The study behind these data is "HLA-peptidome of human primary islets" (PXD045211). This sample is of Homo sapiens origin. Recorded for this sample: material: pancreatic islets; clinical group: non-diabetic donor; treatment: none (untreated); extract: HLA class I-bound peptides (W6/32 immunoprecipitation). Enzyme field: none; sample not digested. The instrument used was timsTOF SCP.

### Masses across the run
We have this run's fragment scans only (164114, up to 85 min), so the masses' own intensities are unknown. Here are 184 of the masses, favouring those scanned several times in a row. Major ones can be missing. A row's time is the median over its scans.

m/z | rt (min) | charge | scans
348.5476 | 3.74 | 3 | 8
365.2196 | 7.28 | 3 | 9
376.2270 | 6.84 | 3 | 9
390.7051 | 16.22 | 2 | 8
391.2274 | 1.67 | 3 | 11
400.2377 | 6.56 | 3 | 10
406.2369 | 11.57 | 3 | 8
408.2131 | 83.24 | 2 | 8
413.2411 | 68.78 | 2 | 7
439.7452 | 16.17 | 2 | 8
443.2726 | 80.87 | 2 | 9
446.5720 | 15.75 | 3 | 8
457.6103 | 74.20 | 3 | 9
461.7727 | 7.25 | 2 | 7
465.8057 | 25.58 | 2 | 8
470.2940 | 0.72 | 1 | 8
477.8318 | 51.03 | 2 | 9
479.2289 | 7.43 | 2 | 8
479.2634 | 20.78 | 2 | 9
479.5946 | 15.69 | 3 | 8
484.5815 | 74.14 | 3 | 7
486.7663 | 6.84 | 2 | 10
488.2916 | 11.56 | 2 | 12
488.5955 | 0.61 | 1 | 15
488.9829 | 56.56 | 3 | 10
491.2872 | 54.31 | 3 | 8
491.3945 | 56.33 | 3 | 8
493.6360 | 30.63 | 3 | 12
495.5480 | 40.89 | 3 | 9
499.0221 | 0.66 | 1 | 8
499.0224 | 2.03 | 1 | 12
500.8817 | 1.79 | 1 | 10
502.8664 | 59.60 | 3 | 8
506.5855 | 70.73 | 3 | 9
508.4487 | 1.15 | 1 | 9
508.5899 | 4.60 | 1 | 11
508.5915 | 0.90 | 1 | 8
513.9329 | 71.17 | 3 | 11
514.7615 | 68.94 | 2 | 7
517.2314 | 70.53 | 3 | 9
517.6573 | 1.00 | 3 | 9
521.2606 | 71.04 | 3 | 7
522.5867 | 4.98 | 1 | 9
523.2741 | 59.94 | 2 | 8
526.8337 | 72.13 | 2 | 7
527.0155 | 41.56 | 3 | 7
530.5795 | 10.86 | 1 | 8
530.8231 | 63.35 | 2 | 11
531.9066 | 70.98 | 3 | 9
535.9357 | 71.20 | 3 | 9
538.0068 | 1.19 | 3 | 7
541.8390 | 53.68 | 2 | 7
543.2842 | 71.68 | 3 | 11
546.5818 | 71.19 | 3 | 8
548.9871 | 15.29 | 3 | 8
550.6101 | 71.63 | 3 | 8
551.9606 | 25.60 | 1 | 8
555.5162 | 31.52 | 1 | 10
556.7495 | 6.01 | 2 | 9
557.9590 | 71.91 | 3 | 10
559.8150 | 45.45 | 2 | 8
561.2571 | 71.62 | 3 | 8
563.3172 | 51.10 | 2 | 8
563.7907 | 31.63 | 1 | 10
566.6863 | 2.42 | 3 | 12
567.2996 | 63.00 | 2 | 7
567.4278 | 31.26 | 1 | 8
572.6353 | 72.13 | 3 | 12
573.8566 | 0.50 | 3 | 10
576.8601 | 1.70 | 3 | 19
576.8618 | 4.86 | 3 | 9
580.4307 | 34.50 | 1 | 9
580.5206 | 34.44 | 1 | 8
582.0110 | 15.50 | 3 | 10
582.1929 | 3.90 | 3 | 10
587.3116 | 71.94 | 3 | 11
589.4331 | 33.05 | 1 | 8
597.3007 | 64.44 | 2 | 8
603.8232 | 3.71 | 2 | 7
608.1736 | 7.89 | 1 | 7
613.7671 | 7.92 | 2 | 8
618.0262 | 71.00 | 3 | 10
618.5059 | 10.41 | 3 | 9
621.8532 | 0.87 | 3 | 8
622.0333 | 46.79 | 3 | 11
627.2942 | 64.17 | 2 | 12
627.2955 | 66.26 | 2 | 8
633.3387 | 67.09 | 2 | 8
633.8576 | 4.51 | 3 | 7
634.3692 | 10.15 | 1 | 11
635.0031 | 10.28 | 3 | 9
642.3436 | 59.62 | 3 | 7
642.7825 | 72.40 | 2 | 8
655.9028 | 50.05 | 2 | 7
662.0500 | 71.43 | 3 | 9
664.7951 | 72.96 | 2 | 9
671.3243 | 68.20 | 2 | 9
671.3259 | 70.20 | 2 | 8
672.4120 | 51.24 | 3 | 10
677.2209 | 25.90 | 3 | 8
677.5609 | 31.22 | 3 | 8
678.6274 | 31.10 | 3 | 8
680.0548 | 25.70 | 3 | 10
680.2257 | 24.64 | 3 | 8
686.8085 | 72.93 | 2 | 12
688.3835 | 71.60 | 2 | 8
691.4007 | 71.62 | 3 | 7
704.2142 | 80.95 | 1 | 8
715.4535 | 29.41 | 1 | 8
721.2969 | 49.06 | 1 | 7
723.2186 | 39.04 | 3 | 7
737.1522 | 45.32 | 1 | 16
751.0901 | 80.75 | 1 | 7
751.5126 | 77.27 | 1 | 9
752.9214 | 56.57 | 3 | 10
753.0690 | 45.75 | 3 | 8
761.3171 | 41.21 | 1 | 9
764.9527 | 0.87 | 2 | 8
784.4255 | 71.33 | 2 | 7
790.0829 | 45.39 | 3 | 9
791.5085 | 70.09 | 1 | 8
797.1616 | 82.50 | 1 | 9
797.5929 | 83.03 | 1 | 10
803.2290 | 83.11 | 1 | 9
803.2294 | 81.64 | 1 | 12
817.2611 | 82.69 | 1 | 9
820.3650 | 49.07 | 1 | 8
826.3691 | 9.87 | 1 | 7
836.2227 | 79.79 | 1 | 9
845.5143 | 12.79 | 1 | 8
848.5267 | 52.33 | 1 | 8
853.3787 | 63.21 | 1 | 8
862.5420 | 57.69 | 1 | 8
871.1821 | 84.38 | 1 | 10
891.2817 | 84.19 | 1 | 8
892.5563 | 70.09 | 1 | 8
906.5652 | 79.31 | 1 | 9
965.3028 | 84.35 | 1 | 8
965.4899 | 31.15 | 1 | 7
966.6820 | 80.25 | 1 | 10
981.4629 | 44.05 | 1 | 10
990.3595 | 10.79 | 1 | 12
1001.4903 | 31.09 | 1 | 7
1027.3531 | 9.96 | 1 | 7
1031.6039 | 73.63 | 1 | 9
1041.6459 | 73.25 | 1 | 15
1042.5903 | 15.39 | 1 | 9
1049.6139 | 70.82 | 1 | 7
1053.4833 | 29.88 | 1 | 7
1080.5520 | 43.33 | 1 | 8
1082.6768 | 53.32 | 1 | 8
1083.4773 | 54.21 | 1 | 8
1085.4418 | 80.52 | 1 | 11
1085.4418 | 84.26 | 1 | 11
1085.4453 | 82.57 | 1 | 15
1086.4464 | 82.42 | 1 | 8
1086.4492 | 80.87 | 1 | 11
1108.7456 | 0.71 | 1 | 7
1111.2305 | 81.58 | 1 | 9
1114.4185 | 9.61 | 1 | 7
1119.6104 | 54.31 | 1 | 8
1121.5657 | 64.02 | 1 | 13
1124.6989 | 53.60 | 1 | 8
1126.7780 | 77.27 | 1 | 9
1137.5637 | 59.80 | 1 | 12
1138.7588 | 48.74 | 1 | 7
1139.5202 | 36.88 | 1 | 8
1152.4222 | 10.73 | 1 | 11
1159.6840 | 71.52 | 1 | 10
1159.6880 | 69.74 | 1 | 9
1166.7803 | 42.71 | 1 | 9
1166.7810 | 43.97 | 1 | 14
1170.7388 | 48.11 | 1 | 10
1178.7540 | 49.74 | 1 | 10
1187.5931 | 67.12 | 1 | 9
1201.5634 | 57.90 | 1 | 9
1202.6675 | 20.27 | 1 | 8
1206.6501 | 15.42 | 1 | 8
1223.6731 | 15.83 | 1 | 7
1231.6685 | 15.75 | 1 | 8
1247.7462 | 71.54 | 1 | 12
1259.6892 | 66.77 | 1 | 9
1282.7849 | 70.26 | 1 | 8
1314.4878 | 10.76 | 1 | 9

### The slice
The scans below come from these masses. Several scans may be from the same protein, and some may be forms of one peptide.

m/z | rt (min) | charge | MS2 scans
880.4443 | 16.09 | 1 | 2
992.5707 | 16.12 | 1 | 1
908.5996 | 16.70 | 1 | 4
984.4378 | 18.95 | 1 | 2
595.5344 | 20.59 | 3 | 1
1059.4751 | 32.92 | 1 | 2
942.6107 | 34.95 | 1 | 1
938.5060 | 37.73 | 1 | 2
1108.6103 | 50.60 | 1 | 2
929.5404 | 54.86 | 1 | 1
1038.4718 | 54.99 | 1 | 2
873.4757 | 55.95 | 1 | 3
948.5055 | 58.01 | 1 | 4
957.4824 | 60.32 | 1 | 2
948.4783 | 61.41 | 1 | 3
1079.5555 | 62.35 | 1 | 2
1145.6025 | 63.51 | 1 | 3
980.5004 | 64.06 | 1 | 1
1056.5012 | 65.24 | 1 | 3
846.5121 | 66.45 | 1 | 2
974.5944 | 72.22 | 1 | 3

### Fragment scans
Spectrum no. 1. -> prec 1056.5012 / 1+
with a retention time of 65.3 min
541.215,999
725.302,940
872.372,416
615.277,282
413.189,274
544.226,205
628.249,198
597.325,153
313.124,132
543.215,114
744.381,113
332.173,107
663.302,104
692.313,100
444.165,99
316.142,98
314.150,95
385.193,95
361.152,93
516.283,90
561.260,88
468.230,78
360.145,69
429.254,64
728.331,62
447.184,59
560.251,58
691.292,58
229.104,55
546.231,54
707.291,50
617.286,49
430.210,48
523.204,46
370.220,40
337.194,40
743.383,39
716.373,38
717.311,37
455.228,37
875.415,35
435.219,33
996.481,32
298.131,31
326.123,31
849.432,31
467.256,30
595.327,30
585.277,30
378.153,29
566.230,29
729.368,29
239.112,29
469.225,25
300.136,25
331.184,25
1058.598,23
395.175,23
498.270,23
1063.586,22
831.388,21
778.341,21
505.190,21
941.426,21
Fragment assignments:
y2 313.124
y3 444.165
y4 541.215
y5 628.249
y6 725.302
y7 872.372
b4 429.254
b5 516.283
b7 744.381
b8 875.415
y4-H2O 523.204
y6-H2O 707.291
b5-H2O 498.270
b6-H2O 595.327
a7 716.373
int. PM 229.104
int. PMM 360.145
int. PSPM 413.189
int. PSPMM 544.226
First choice: AIFPSPMMY, almost certain

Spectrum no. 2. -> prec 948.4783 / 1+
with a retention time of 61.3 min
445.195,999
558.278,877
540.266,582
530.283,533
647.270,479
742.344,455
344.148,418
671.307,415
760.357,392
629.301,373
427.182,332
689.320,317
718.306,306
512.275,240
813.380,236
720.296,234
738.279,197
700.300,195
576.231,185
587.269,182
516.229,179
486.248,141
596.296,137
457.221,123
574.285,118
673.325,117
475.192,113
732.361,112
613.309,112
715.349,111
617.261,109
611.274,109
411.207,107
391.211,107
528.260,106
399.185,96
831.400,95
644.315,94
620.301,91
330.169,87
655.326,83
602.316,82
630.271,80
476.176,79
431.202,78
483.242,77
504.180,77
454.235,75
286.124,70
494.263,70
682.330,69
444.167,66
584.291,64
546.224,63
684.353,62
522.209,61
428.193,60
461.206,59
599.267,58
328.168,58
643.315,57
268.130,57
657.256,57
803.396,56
Fragment assignments:
y4 391.211
b3 330.169
b4 445.195
b5 558.278
b6 689.320
b7 760.357
b8 831.400
b4-H2O 427.182
b5-H2O 540.266
b6-H2O 671.307
b7-H2O 742.344
b8-H2O 813.380
a5 530.283
a7 732.361
a8 803.396
int. LDD 344.148
int. DIMA 431.202
int. DDIM 475.192
b4-H2O isotope 428.193
First choice: TLDDIMAAV, almost certain

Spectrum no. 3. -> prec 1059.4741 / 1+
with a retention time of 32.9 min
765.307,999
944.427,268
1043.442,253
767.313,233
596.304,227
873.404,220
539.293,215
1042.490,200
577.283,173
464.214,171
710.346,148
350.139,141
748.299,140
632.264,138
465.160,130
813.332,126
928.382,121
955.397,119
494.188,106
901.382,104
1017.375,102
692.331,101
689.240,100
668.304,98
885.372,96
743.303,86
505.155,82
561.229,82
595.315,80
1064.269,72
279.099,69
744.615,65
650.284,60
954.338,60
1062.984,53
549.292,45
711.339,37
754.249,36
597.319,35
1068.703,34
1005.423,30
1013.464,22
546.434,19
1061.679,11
Fragment assignments:
y5 595.315
y6 710.346
y7 873.404
y8 944.427
b3 350.139
b4 465.160
b6 650.284
b7 765.307
b8 928.382
y5-H2O 577.283
y6-H2O 692.331
b6-H2O 632.264
b7-NH3 748.299
int. YD 279.099
int. YDGK 464.214
y6 isotope 711.339
First choice: DAYDGKDYI, almost certain

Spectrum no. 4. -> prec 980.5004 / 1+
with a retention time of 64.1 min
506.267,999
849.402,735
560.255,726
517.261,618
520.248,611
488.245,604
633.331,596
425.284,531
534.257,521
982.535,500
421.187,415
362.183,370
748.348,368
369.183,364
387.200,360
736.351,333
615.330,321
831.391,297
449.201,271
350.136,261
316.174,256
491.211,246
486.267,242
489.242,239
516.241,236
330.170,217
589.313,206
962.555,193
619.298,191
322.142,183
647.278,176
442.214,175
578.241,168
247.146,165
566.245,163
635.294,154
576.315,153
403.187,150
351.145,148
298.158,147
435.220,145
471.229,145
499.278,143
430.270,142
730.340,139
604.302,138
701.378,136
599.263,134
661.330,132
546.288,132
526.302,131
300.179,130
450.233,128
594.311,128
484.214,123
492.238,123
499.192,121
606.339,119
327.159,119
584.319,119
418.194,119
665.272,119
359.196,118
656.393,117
Fragment assignments:
y4 435.220
y5 492.238
y6 589.313
y7 736.351
b4 489.242
b5 546.288
b8 849.402
b4-H2O 471.229
b8-H2O 831.391
First choice: MLFPGCISL, highly likely

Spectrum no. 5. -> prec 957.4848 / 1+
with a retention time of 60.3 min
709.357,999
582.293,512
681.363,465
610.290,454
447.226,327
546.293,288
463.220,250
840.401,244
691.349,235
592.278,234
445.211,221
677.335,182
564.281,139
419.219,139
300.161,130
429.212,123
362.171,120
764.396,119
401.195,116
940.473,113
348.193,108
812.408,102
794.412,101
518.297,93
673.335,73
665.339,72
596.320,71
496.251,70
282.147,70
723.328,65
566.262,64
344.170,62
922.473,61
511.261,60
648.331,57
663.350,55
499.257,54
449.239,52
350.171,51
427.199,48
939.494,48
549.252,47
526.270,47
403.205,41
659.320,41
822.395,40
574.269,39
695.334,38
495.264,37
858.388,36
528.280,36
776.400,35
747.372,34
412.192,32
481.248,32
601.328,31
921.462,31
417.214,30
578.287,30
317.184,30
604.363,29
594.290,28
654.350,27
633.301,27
Fragment assignments:
y3 348.193
y4 495.264
y5 596.320
y7 794.412
b3 362.171
b4 463.220
b5 610.290
b6 709.357
b7 840.401
y7-H2O 776.400
b4-H2O 445.211
b5-H2O 592.278
b6-H2O 691.349
b7-H2O 822.395
a5 582.293
a6 681.363
a7 812.408
int. PTT-H2O 282.147
int. PTT 300.161
int. TTF 350.171
int. PTTF 447.226
int. TTFV 449.239
int. PTTFV 546.293
int. PTTFVM 677.335
First choice: YPTTFVMV, almost certain

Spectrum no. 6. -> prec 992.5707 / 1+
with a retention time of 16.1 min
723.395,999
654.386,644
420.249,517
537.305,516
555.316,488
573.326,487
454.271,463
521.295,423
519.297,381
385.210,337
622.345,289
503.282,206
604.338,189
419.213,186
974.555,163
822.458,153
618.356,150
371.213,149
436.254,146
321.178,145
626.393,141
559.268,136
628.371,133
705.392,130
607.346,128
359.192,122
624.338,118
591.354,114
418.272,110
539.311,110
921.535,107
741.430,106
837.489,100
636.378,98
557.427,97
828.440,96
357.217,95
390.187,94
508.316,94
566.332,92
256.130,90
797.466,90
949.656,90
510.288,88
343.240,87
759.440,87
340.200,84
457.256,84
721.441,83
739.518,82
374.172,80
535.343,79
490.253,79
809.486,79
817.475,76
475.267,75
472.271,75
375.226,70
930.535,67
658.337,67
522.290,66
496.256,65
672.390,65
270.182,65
Fragment assignments:
y3 321.178
y4 420.249
y5 521.295
y6 622.345
y7 723.395
y8 822.458
y9 921.535
b3 270.182
b5 472.271
b6 573.326
b7 672.390
b8 759.440
y5-H2O 503.282
y6-H2O 604.338
y7-H2O 705.392
b5-H2O 454.271
b6-H2O 555.316
b7-H2O 654.386
b8-H2O 741.430
b9-H2O 828.440
prec-H2O 974.555
y5 isotope 522.290
First choice: AVVTTTVSSK, almost certain

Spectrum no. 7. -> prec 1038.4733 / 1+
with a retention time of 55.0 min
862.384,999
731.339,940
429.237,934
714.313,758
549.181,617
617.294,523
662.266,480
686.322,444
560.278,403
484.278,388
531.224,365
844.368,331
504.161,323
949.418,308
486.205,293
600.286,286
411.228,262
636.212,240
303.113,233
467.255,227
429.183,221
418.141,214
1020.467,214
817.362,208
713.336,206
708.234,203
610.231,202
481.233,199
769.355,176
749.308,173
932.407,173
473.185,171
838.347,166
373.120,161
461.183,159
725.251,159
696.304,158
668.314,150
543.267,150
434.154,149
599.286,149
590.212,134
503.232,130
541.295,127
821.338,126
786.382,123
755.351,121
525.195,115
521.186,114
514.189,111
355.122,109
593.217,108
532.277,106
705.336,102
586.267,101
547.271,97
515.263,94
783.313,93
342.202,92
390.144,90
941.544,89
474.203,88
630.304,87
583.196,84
Fragment assignments:
y6 610.231
y8 838.347
b4 429.237
b5 560.278
b6 617.294
b7 731.339
b8 862.384
b9 949.418
y5-H2O 461.183
y6-NH3 593.217
y7-NH3 708.234
b6-H2O 599.286
b7-H2O 713.336
b7-NH3 714.313
b8-H2O 844.368
a5 532.277
prec-H2O 1020.467
int. MGN 303.113
int. LLD 342.202
int. GNMS 390.144
int. DMGN 418.141
int. MGNM 434.154
First choice: SLLDMGNMSA, almost certain

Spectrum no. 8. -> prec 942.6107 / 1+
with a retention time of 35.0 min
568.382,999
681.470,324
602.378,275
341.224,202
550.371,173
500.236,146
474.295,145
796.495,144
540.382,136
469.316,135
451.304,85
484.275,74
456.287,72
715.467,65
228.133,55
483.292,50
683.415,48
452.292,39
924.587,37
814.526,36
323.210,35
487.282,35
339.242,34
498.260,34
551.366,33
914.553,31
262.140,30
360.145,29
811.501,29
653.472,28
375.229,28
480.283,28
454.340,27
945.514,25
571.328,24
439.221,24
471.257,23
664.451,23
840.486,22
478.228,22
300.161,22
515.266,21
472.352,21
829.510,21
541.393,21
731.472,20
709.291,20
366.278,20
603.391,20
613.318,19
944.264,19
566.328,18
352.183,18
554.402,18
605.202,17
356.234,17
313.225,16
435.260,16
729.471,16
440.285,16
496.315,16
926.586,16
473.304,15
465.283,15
Fragment assignments:
y2 262.140
y3 375.229
y4 474.295
y5 602.378
y6 715.467
y7 829.510
b2 228.133
b3 341.224
b4 469.316
b5 568.382
b6 681.470
b7 796.495
y4-H2O 456.287
y7-H2O 811.501
b4-H2O 451.304
b4-NH3 452.292
b5-H2O 550.371
b5-NH3 551.366
b6-NH3 664.451
a3 313.225
a5 540.382
a6 653.472
prec-H2O 924.587
int. NLK 356.234
int. LKVI 454.340
a5 isotope 541.393
y5 isotope 603.391
First choice: LNLKVIDK, almost certain

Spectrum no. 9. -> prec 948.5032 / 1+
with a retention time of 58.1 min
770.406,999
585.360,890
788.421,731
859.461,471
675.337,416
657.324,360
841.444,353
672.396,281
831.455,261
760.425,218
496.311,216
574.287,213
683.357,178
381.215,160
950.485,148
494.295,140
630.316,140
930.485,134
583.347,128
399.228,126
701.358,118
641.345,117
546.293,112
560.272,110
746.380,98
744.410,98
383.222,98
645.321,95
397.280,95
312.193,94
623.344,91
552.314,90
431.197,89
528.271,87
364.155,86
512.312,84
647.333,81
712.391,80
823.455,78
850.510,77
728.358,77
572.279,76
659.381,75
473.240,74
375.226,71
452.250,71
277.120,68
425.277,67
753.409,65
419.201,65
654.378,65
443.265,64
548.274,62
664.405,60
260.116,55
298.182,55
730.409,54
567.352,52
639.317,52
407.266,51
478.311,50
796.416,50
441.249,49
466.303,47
Fragment assignments:
y4 375.226
y6 585.360
y7 672.396
b2 277.120
b3 364.155
b5 574.287
b6 675.337
b7 788.421
b8 859.461
y6-H2O 567.352
y7-H2O 654.378
b6-H2O 657.324
b7-H2O 770.406
b8-H2O 841.444
a5 546.293
a7 760.425
a8 831.455
int. SPL 298.182
int. PLT 312.193
int. SPLT 399.228
int. PLTL 425.277
int. PLTLA 496.311
First choice: FESPLTLAA, almost certain

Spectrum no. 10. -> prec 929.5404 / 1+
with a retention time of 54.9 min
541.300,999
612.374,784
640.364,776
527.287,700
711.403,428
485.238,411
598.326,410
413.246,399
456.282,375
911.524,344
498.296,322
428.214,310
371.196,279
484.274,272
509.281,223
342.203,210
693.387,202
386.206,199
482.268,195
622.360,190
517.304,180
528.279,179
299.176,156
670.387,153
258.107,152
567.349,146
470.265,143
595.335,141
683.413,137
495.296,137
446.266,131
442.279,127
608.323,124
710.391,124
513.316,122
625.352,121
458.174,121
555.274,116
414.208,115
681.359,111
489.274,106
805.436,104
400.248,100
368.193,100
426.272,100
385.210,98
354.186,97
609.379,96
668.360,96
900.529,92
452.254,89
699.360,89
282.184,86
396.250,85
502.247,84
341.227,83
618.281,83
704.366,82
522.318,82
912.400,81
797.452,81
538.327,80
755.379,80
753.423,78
Fragment assignments:
y5 446.266
y6 517.304
b3 342.203
b4 413.246
b5 484.274
b6 541.300
b7 640.364
b8 711.403
b7-H2O 622.360
b8-H2O 693.387
a5 456.282
a7 612.374
a8 683.413
prec-H2O 911.524
int. DAA 258.107
int. AAGV 299.176
int. LDAA 371.196
First choice: LLDAAGVASL, almost certain

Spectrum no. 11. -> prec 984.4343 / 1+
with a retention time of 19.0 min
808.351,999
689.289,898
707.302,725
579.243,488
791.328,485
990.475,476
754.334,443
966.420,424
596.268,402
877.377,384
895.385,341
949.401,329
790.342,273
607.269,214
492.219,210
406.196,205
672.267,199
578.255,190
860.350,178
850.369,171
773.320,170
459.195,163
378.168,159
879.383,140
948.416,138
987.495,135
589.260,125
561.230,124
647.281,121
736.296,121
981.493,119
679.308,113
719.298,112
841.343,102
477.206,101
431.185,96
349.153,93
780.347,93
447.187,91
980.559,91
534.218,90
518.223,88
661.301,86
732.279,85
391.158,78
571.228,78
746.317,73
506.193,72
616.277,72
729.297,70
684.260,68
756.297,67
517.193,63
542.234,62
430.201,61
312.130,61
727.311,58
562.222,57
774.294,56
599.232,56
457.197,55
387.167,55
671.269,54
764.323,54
Fragment assignments:
y4 406.196
y6 607.269
y7 754.334
b3 378.168
b5 579.243
b6 707.302
b7 808.351
b8 895.385
y6-H2O 589.260
b5-H2O 561.230
b5-NH3 562.222
b6-H2O 689.289
b7-H2O 790.342
b7-NH3 791.328
b8-H2O 877.377
a6 679.308
a7 780.347
prec-H2O 966.420
int. FNS 349.153
int. EFN 391.158
int. NSQT 431.185
int. FNSQ 477.206
First choice: TEFNSQTSA, almost certain

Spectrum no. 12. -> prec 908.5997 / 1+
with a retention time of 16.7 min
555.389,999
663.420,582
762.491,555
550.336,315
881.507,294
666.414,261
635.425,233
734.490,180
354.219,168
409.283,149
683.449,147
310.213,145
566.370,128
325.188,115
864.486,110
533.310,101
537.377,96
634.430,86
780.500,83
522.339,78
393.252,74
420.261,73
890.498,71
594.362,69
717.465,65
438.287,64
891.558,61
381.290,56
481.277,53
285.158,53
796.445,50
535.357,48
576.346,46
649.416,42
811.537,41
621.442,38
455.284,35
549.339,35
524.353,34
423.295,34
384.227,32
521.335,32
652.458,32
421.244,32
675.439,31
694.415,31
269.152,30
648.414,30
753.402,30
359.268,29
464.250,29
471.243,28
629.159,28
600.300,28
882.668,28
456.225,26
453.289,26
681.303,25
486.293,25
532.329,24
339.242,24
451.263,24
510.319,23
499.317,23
Fragment assignments:
y3 359.268
y5 555.389
y6 683.449
y7 811.537
b3 354.219
b4 451.263
b5 550.336
b6 663.420
b7 762.491
y6-NH3 666.414
b5-H2O 532.329
b5-NH3 533.310
a5 522.339
a6 635.425
a7 734.490
prec-NH3 891.558
int. PVI 310.213
int. QPV 325.188
int. PVIV 409.283
int. KQPV 453.289
First choice: PKQPVIVK, almost certain

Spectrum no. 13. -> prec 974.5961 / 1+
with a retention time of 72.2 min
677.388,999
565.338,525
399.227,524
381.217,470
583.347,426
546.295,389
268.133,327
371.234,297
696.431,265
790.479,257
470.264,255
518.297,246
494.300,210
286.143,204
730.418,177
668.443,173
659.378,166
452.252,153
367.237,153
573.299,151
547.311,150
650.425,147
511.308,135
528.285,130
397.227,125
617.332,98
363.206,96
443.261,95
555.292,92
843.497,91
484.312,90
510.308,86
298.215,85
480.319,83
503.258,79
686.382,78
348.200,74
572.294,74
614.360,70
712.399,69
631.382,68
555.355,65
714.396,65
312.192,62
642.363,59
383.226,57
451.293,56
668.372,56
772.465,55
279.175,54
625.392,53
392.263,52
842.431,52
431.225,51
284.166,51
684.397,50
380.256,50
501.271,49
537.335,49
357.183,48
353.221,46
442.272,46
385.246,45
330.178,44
Fragment assignments:
y2 279.175
y3 392.263
y6 677.388
y7 790.479
b3 298.215
b6 583.347
b7 696.431
b8 843.497
y6-H2O 659.378
y7-H2O 772.465
b6-H2O 565.338
a6 555.355
a7 668.443
int. PTS-H2O 268.133
int. PTS 286.143
int. LPT 312.192
int. LPTS 399.227
int. PTSIF 546.295
First choice: AILPTSIFL, more likely than not; alternatively LAVADILFL, less likely

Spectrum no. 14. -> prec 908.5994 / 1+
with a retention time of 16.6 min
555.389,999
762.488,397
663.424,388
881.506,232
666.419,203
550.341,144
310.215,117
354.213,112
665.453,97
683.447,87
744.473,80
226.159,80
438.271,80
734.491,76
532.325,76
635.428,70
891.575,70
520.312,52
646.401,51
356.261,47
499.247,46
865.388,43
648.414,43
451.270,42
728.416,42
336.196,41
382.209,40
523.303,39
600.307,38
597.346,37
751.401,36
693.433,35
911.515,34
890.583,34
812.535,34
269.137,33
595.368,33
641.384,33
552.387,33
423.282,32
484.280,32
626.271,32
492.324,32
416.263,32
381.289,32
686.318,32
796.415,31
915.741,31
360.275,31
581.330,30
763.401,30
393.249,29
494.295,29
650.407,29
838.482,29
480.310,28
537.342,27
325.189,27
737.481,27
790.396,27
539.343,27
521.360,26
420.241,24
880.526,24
Same precursor as scan 12 and at about the same time. Shared peaks include that scan's b3, b4, b5, b6, b7, y5 and y6.
Fragment assignments:
y5 555.389
y6 683.447
b2 226.159
b3 354.213
b4 451.270
b5 550.341
b6 663.424
b7 762.488
y6-NH3 666.419
b5-H2O 532.325
b6-NH3 646.401
b7-H2O 744.473
a6 635.428
a7 734.491
prec-H2O 890.583
prec-NH3 891.575
int. PVI 310.215
int. QPV 325.189
int. QPVI 438.271
First choice: PKQPVIVK, almost certain

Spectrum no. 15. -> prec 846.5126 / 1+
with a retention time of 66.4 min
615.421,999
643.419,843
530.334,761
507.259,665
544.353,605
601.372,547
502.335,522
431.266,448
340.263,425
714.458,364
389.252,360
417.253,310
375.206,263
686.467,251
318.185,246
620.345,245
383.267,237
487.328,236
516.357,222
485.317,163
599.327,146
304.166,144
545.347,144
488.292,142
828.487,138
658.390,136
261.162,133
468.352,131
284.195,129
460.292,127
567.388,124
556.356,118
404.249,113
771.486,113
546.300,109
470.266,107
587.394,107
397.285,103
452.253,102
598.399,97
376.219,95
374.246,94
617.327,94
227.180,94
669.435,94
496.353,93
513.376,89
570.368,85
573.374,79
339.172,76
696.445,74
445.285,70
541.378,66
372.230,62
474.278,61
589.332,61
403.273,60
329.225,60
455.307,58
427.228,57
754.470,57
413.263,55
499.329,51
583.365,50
Fragment assignments:
y6 507.259
y7 620.345
b2 227.180
b3 340.263
b4 487.328
b5 544.353
b6 643.419
b7 714.458
b8 771.486
b7-H2O 696.445
a5 516.357
a6 615.421
a7 686.467
prec-H2O 828.487
int. FGV 304.166
int. LFG 318.185
int. LLF 374.246
int. FGVA 375.206
int. LFGV 417.253
int. LLFG 431.266
b5 isotope 545.347
First choice: LLLFGVAGG, more likely than not; alternatively LLFLNLGG, less likely

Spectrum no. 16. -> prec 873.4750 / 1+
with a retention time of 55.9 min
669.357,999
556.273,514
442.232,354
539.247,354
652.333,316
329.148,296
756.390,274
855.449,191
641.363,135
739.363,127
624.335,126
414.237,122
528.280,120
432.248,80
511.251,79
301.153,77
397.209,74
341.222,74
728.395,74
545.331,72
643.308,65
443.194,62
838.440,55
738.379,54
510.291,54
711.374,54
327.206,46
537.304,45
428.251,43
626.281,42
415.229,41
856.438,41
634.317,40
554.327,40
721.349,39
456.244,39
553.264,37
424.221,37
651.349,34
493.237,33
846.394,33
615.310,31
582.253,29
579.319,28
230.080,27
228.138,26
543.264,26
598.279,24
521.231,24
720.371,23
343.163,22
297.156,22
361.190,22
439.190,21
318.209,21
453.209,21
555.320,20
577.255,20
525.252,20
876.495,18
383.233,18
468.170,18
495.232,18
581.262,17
Fragment assignments:
y3 318.209
y4 432.248
y5 545.331
b3 230.080
b4 329.148
b5 442.232
b6 556.273
b7 669.357
b8 756.390
y4-H2O 414.237
y4-NH3 415.229
b5-H2O 424.221
b6-NH3 539.247
b7-H2O 651.349
b7-NH3 652.333
b8-H2O 738.379
b8-NH3 739.363
a4 301.153
a6 528.280
a7 641.363
a8 728.395
prec-H2O 855.449
prec-NH3 856.438
int. IN 228.138
int. VIN 327.206
int. INL 341.222
int. INLS 428.251
First choice: DGGVINLSV, almost certain

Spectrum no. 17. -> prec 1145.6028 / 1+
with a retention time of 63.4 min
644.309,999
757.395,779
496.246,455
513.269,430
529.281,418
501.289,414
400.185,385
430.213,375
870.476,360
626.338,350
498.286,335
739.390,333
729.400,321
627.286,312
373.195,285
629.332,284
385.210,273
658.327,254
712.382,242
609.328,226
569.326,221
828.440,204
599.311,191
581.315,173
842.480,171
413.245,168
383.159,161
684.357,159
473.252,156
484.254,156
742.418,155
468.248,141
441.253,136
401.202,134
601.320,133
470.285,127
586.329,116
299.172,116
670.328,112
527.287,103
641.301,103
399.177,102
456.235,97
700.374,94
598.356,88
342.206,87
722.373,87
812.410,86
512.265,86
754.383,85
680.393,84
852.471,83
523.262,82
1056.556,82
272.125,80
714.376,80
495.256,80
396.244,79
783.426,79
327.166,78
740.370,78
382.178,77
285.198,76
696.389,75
Fragment assignments:
b3 373.195
b4 430.213
b5 529.281
b6 644.309
b7 757.395
b8 870.476
b10 1056.556
y6-H2O 599.311
b6-NH3 627.286
b7-H2O 739.390
b7-NH3 740.370
b8-H2O 852.471
a5 501.289
a7 729.400
a8 842.480
int. GVD 272.125
int. LQG 299.172
int. DLL 342.206
int. GVDL 385.210
int. QGVD 400.185
int. DLLA 413.245
First choice: MLQGVDLLADA, almost certain

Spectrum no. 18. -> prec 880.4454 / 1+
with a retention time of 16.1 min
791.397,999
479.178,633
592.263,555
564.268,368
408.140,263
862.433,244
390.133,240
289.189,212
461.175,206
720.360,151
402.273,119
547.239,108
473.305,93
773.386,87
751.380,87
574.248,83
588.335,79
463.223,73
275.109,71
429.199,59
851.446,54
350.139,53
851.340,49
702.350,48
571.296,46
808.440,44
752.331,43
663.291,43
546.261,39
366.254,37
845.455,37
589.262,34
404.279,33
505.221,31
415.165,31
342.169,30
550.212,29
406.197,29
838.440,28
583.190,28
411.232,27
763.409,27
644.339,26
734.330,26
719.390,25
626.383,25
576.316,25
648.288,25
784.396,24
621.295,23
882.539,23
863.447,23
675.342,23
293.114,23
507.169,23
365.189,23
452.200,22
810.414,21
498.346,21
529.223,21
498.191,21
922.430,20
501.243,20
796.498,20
Fragment assignments:
y3 289.189
y4 402.273
y5 473.305
y6 588.335
b2 293.114
b3 408.140
b4 479.178
b5 592.263
b6 720.360
b7 791.397
b4-H2O 461.175
b5-H2O 574.248
b6-H2O 702.350
b7-H2O 773.386
a5 564.268
a7 763.409
prec-H2O 862.433
int. YDA 350.139
int. YDAL 463.223
prec-H2O isotope 863.447
First choice: EYDALKAA, almost certain

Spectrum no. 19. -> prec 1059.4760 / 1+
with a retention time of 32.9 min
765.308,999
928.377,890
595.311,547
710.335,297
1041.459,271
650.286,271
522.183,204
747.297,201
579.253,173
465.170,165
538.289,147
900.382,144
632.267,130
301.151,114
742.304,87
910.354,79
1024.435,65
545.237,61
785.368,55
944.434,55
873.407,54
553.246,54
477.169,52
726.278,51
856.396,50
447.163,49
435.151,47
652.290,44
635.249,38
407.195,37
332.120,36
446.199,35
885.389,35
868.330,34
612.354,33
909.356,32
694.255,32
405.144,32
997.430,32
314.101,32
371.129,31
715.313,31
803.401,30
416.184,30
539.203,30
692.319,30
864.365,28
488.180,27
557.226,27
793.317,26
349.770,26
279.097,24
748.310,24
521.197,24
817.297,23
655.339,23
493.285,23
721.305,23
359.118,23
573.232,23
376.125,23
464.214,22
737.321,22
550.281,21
Same precursor as scan 3 and at about the same time. Shared peaks include scan 3's b4, b6, b7, b8, y5, y6, y7 and y8.
Fragment assignments:
y4 538.289
y5 595.311
y6 710.335
y7 873.407
y8 944.434
b4 465.170
b5 522.183
b6 650.286
b7 765.308
b8 928.377
y6-H2O 692.319
y7-NH3 856.396
b4-H2O 447.163
b6-H2O 632.267
b7-H2O 747.297
b8-H2O 910.354
a7 737.321
a8 900.382
prec-H2O 1041.459
int. YD 279.097
int. DGK 301.151
int. KDY 407.195
int. DGKD 416.184
int. YDGK 464.214
b7-H2O isotope 748.310
First choice: DAYDGKDYI, almost certain

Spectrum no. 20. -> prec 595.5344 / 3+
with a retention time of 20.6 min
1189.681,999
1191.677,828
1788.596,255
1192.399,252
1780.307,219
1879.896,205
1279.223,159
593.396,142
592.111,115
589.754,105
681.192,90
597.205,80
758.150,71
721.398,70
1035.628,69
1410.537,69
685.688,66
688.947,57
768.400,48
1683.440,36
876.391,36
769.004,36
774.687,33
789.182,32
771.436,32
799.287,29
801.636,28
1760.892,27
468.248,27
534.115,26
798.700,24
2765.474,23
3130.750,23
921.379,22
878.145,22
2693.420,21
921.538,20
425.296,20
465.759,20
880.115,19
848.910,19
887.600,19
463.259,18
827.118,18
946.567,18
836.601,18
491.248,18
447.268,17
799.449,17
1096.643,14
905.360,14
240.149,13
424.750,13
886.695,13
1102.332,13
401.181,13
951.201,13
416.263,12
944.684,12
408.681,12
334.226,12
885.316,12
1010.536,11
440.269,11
Fragment assignments: none made
First choice: no reliable match

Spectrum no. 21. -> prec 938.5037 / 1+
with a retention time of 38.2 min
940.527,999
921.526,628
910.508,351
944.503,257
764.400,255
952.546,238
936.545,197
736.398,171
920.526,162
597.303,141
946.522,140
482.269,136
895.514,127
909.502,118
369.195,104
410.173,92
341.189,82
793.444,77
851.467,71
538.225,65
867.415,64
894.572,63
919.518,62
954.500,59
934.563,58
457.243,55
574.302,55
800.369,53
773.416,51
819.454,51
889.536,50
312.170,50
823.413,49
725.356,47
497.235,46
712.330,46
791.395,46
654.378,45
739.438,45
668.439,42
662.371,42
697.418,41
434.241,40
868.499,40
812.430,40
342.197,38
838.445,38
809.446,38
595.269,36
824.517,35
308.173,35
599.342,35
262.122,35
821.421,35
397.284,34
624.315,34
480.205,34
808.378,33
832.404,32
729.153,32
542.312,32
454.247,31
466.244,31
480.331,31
Fragment assignments:
y3 312.170
y4 369.195
y5 482.269
y6 597.303
y7 712.330
b3 342.197
b4 457.243
b7 764.400
b8 821.421
a7 736.398
First choice: ILDDIGHGV, highly likely

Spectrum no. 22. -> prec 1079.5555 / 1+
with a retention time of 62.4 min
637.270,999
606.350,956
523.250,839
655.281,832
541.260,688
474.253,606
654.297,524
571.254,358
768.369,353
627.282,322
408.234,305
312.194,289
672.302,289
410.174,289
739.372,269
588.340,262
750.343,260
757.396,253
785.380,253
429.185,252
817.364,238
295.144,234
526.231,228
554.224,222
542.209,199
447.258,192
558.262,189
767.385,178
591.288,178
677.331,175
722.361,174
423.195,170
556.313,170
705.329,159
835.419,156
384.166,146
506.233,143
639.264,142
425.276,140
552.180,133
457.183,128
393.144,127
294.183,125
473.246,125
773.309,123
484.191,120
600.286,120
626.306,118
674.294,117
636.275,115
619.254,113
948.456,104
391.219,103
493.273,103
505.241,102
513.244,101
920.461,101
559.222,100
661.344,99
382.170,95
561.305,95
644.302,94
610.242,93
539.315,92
Fragment assignments:
y5 606.350
y7 835.419
b5 571.254
b6 672.302
b7 785.380
b8 948.456
y5-H2O 588.340
b5-NH3 554.224
b6-H2O 654.297
b6-NH3 655.281
a6 644.302
a7 757.396
a8 920.461
int. PTL-H2O 294.183
int. PTL 312.194
First choice: LMDNPTLYL, almost certain

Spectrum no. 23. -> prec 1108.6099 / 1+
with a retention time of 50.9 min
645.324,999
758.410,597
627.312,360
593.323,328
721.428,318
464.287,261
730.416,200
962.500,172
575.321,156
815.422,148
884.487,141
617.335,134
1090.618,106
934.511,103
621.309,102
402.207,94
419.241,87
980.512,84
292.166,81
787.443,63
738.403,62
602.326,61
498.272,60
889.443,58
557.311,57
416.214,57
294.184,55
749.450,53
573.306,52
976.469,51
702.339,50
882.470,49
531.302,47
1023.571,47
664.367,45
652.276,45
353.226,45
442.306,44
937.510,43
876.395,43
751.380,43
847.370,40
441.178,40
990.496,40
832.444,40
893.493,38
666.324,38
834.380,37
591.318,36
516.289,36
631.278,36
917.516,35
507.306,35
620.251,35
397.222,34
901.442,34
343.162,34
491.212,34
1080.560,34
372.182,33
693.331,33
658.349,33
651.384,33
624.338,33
Fragment assignments:
y2 294.184
y4 464.287
y5 593.323
y6 721.428
y7 884.487
b4 516.289
b5 645.324
b6 758.410
b7 815.422
b8 962.500
y5-H2O 575.321
b4-H2O 498.272
b5-H2O 627.312
a5 617.335
a6 730.416
a7 787.443
a8 934.511
int. YK 292.166
First choice: [Gln->pyro-Glu]-QLYKELGFK, almost certain

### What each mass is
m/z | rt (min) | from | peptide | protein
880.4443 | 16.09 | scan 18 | EYDALKAA | LRRC59
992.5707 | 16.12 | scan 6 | AVVTTTVSSK | ANKRD17
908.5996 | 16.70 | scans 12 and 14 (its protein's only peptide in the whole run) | PKQPVIVK | RPL27A (rests on one peptide)
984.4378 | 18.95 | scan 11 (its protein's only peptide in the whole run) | TEFNSQTSA | PDIA2 (rests on one peptide)
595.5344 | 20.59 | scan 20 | unknown | -
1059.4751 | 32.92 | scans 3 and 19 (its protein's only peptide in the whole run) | DAYDGKDYI | HLA-A (rests on one peptide)
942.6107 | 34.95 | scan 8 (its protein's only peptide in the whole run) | LNLKVIDK | CBX6 (rests on one peptide)
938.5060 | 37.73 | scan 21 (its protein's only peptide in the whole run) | ILDDIGHGV | ABI2 (rests on one peptide)
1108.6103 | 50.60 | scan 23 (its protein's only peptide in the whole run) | [Gln->pyro-Glu]-QLYKELGFK | PRXL2B (rests on one peptide)
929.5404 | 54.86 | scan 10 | LLDAAGVASL | HSPD1
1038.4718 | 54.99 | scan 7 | SLLDMGNMSA | EXOC1
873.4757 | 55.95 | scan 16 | DGGVINLSV | PAPSS1
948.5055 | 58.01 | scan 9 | FESPLTLAA | ANKRD17 (or a close relative)
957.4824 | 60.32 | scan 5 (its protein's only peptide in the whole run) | YPTTFVMV | ARL6IP5 (rests on one peptide)
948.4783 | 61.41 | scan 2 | TLDDIMAAV | ANKRD17
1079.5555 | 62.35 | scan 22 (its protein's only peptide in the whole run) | LMDNPTLYL | TAF6 (rests on one peptide)
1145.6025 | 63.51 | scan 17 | MLQGVDLLADA | HSPD1
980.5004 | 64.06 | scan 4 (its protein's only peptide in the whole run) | MLFPGCISL | MAPRE2 (rests on one peptide)
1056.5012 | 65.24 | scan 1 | AIFPSPMMY | PAPSS1
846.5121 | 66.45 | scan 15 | LLLFGVAGG (uncertain) | LRRC59, if the peptide is right
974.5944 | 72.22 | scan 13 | AILPTSIFL (uncertain) | PRMT5, if the peptide is right

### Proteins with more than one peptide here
- Scans 1 and 16: 2 peptides of Bifunctional 3'-phosphoadenosine 5'-phosphosulfate synthase 1 (PAPSS1, O43252). These scans cover residues 298-306 and 489-497 of its 624 residues.
- Scans 2, 6 and 9: 3 peptides of Ankyrin repeat domain-containing protein 17 (ANKRD17, O75179). These scans cover residues 467-475, 1022-1030 and 1641-1650 of its 2603 residues. 1 of the peptides could also come from a close relative.
- Scans 10 and 17: 2 peptides of 60 kDa heat shock protein, mitochondrial (HSPD1, P10809). These scans cover residues 40-50 and 529-538 of its 573 residues.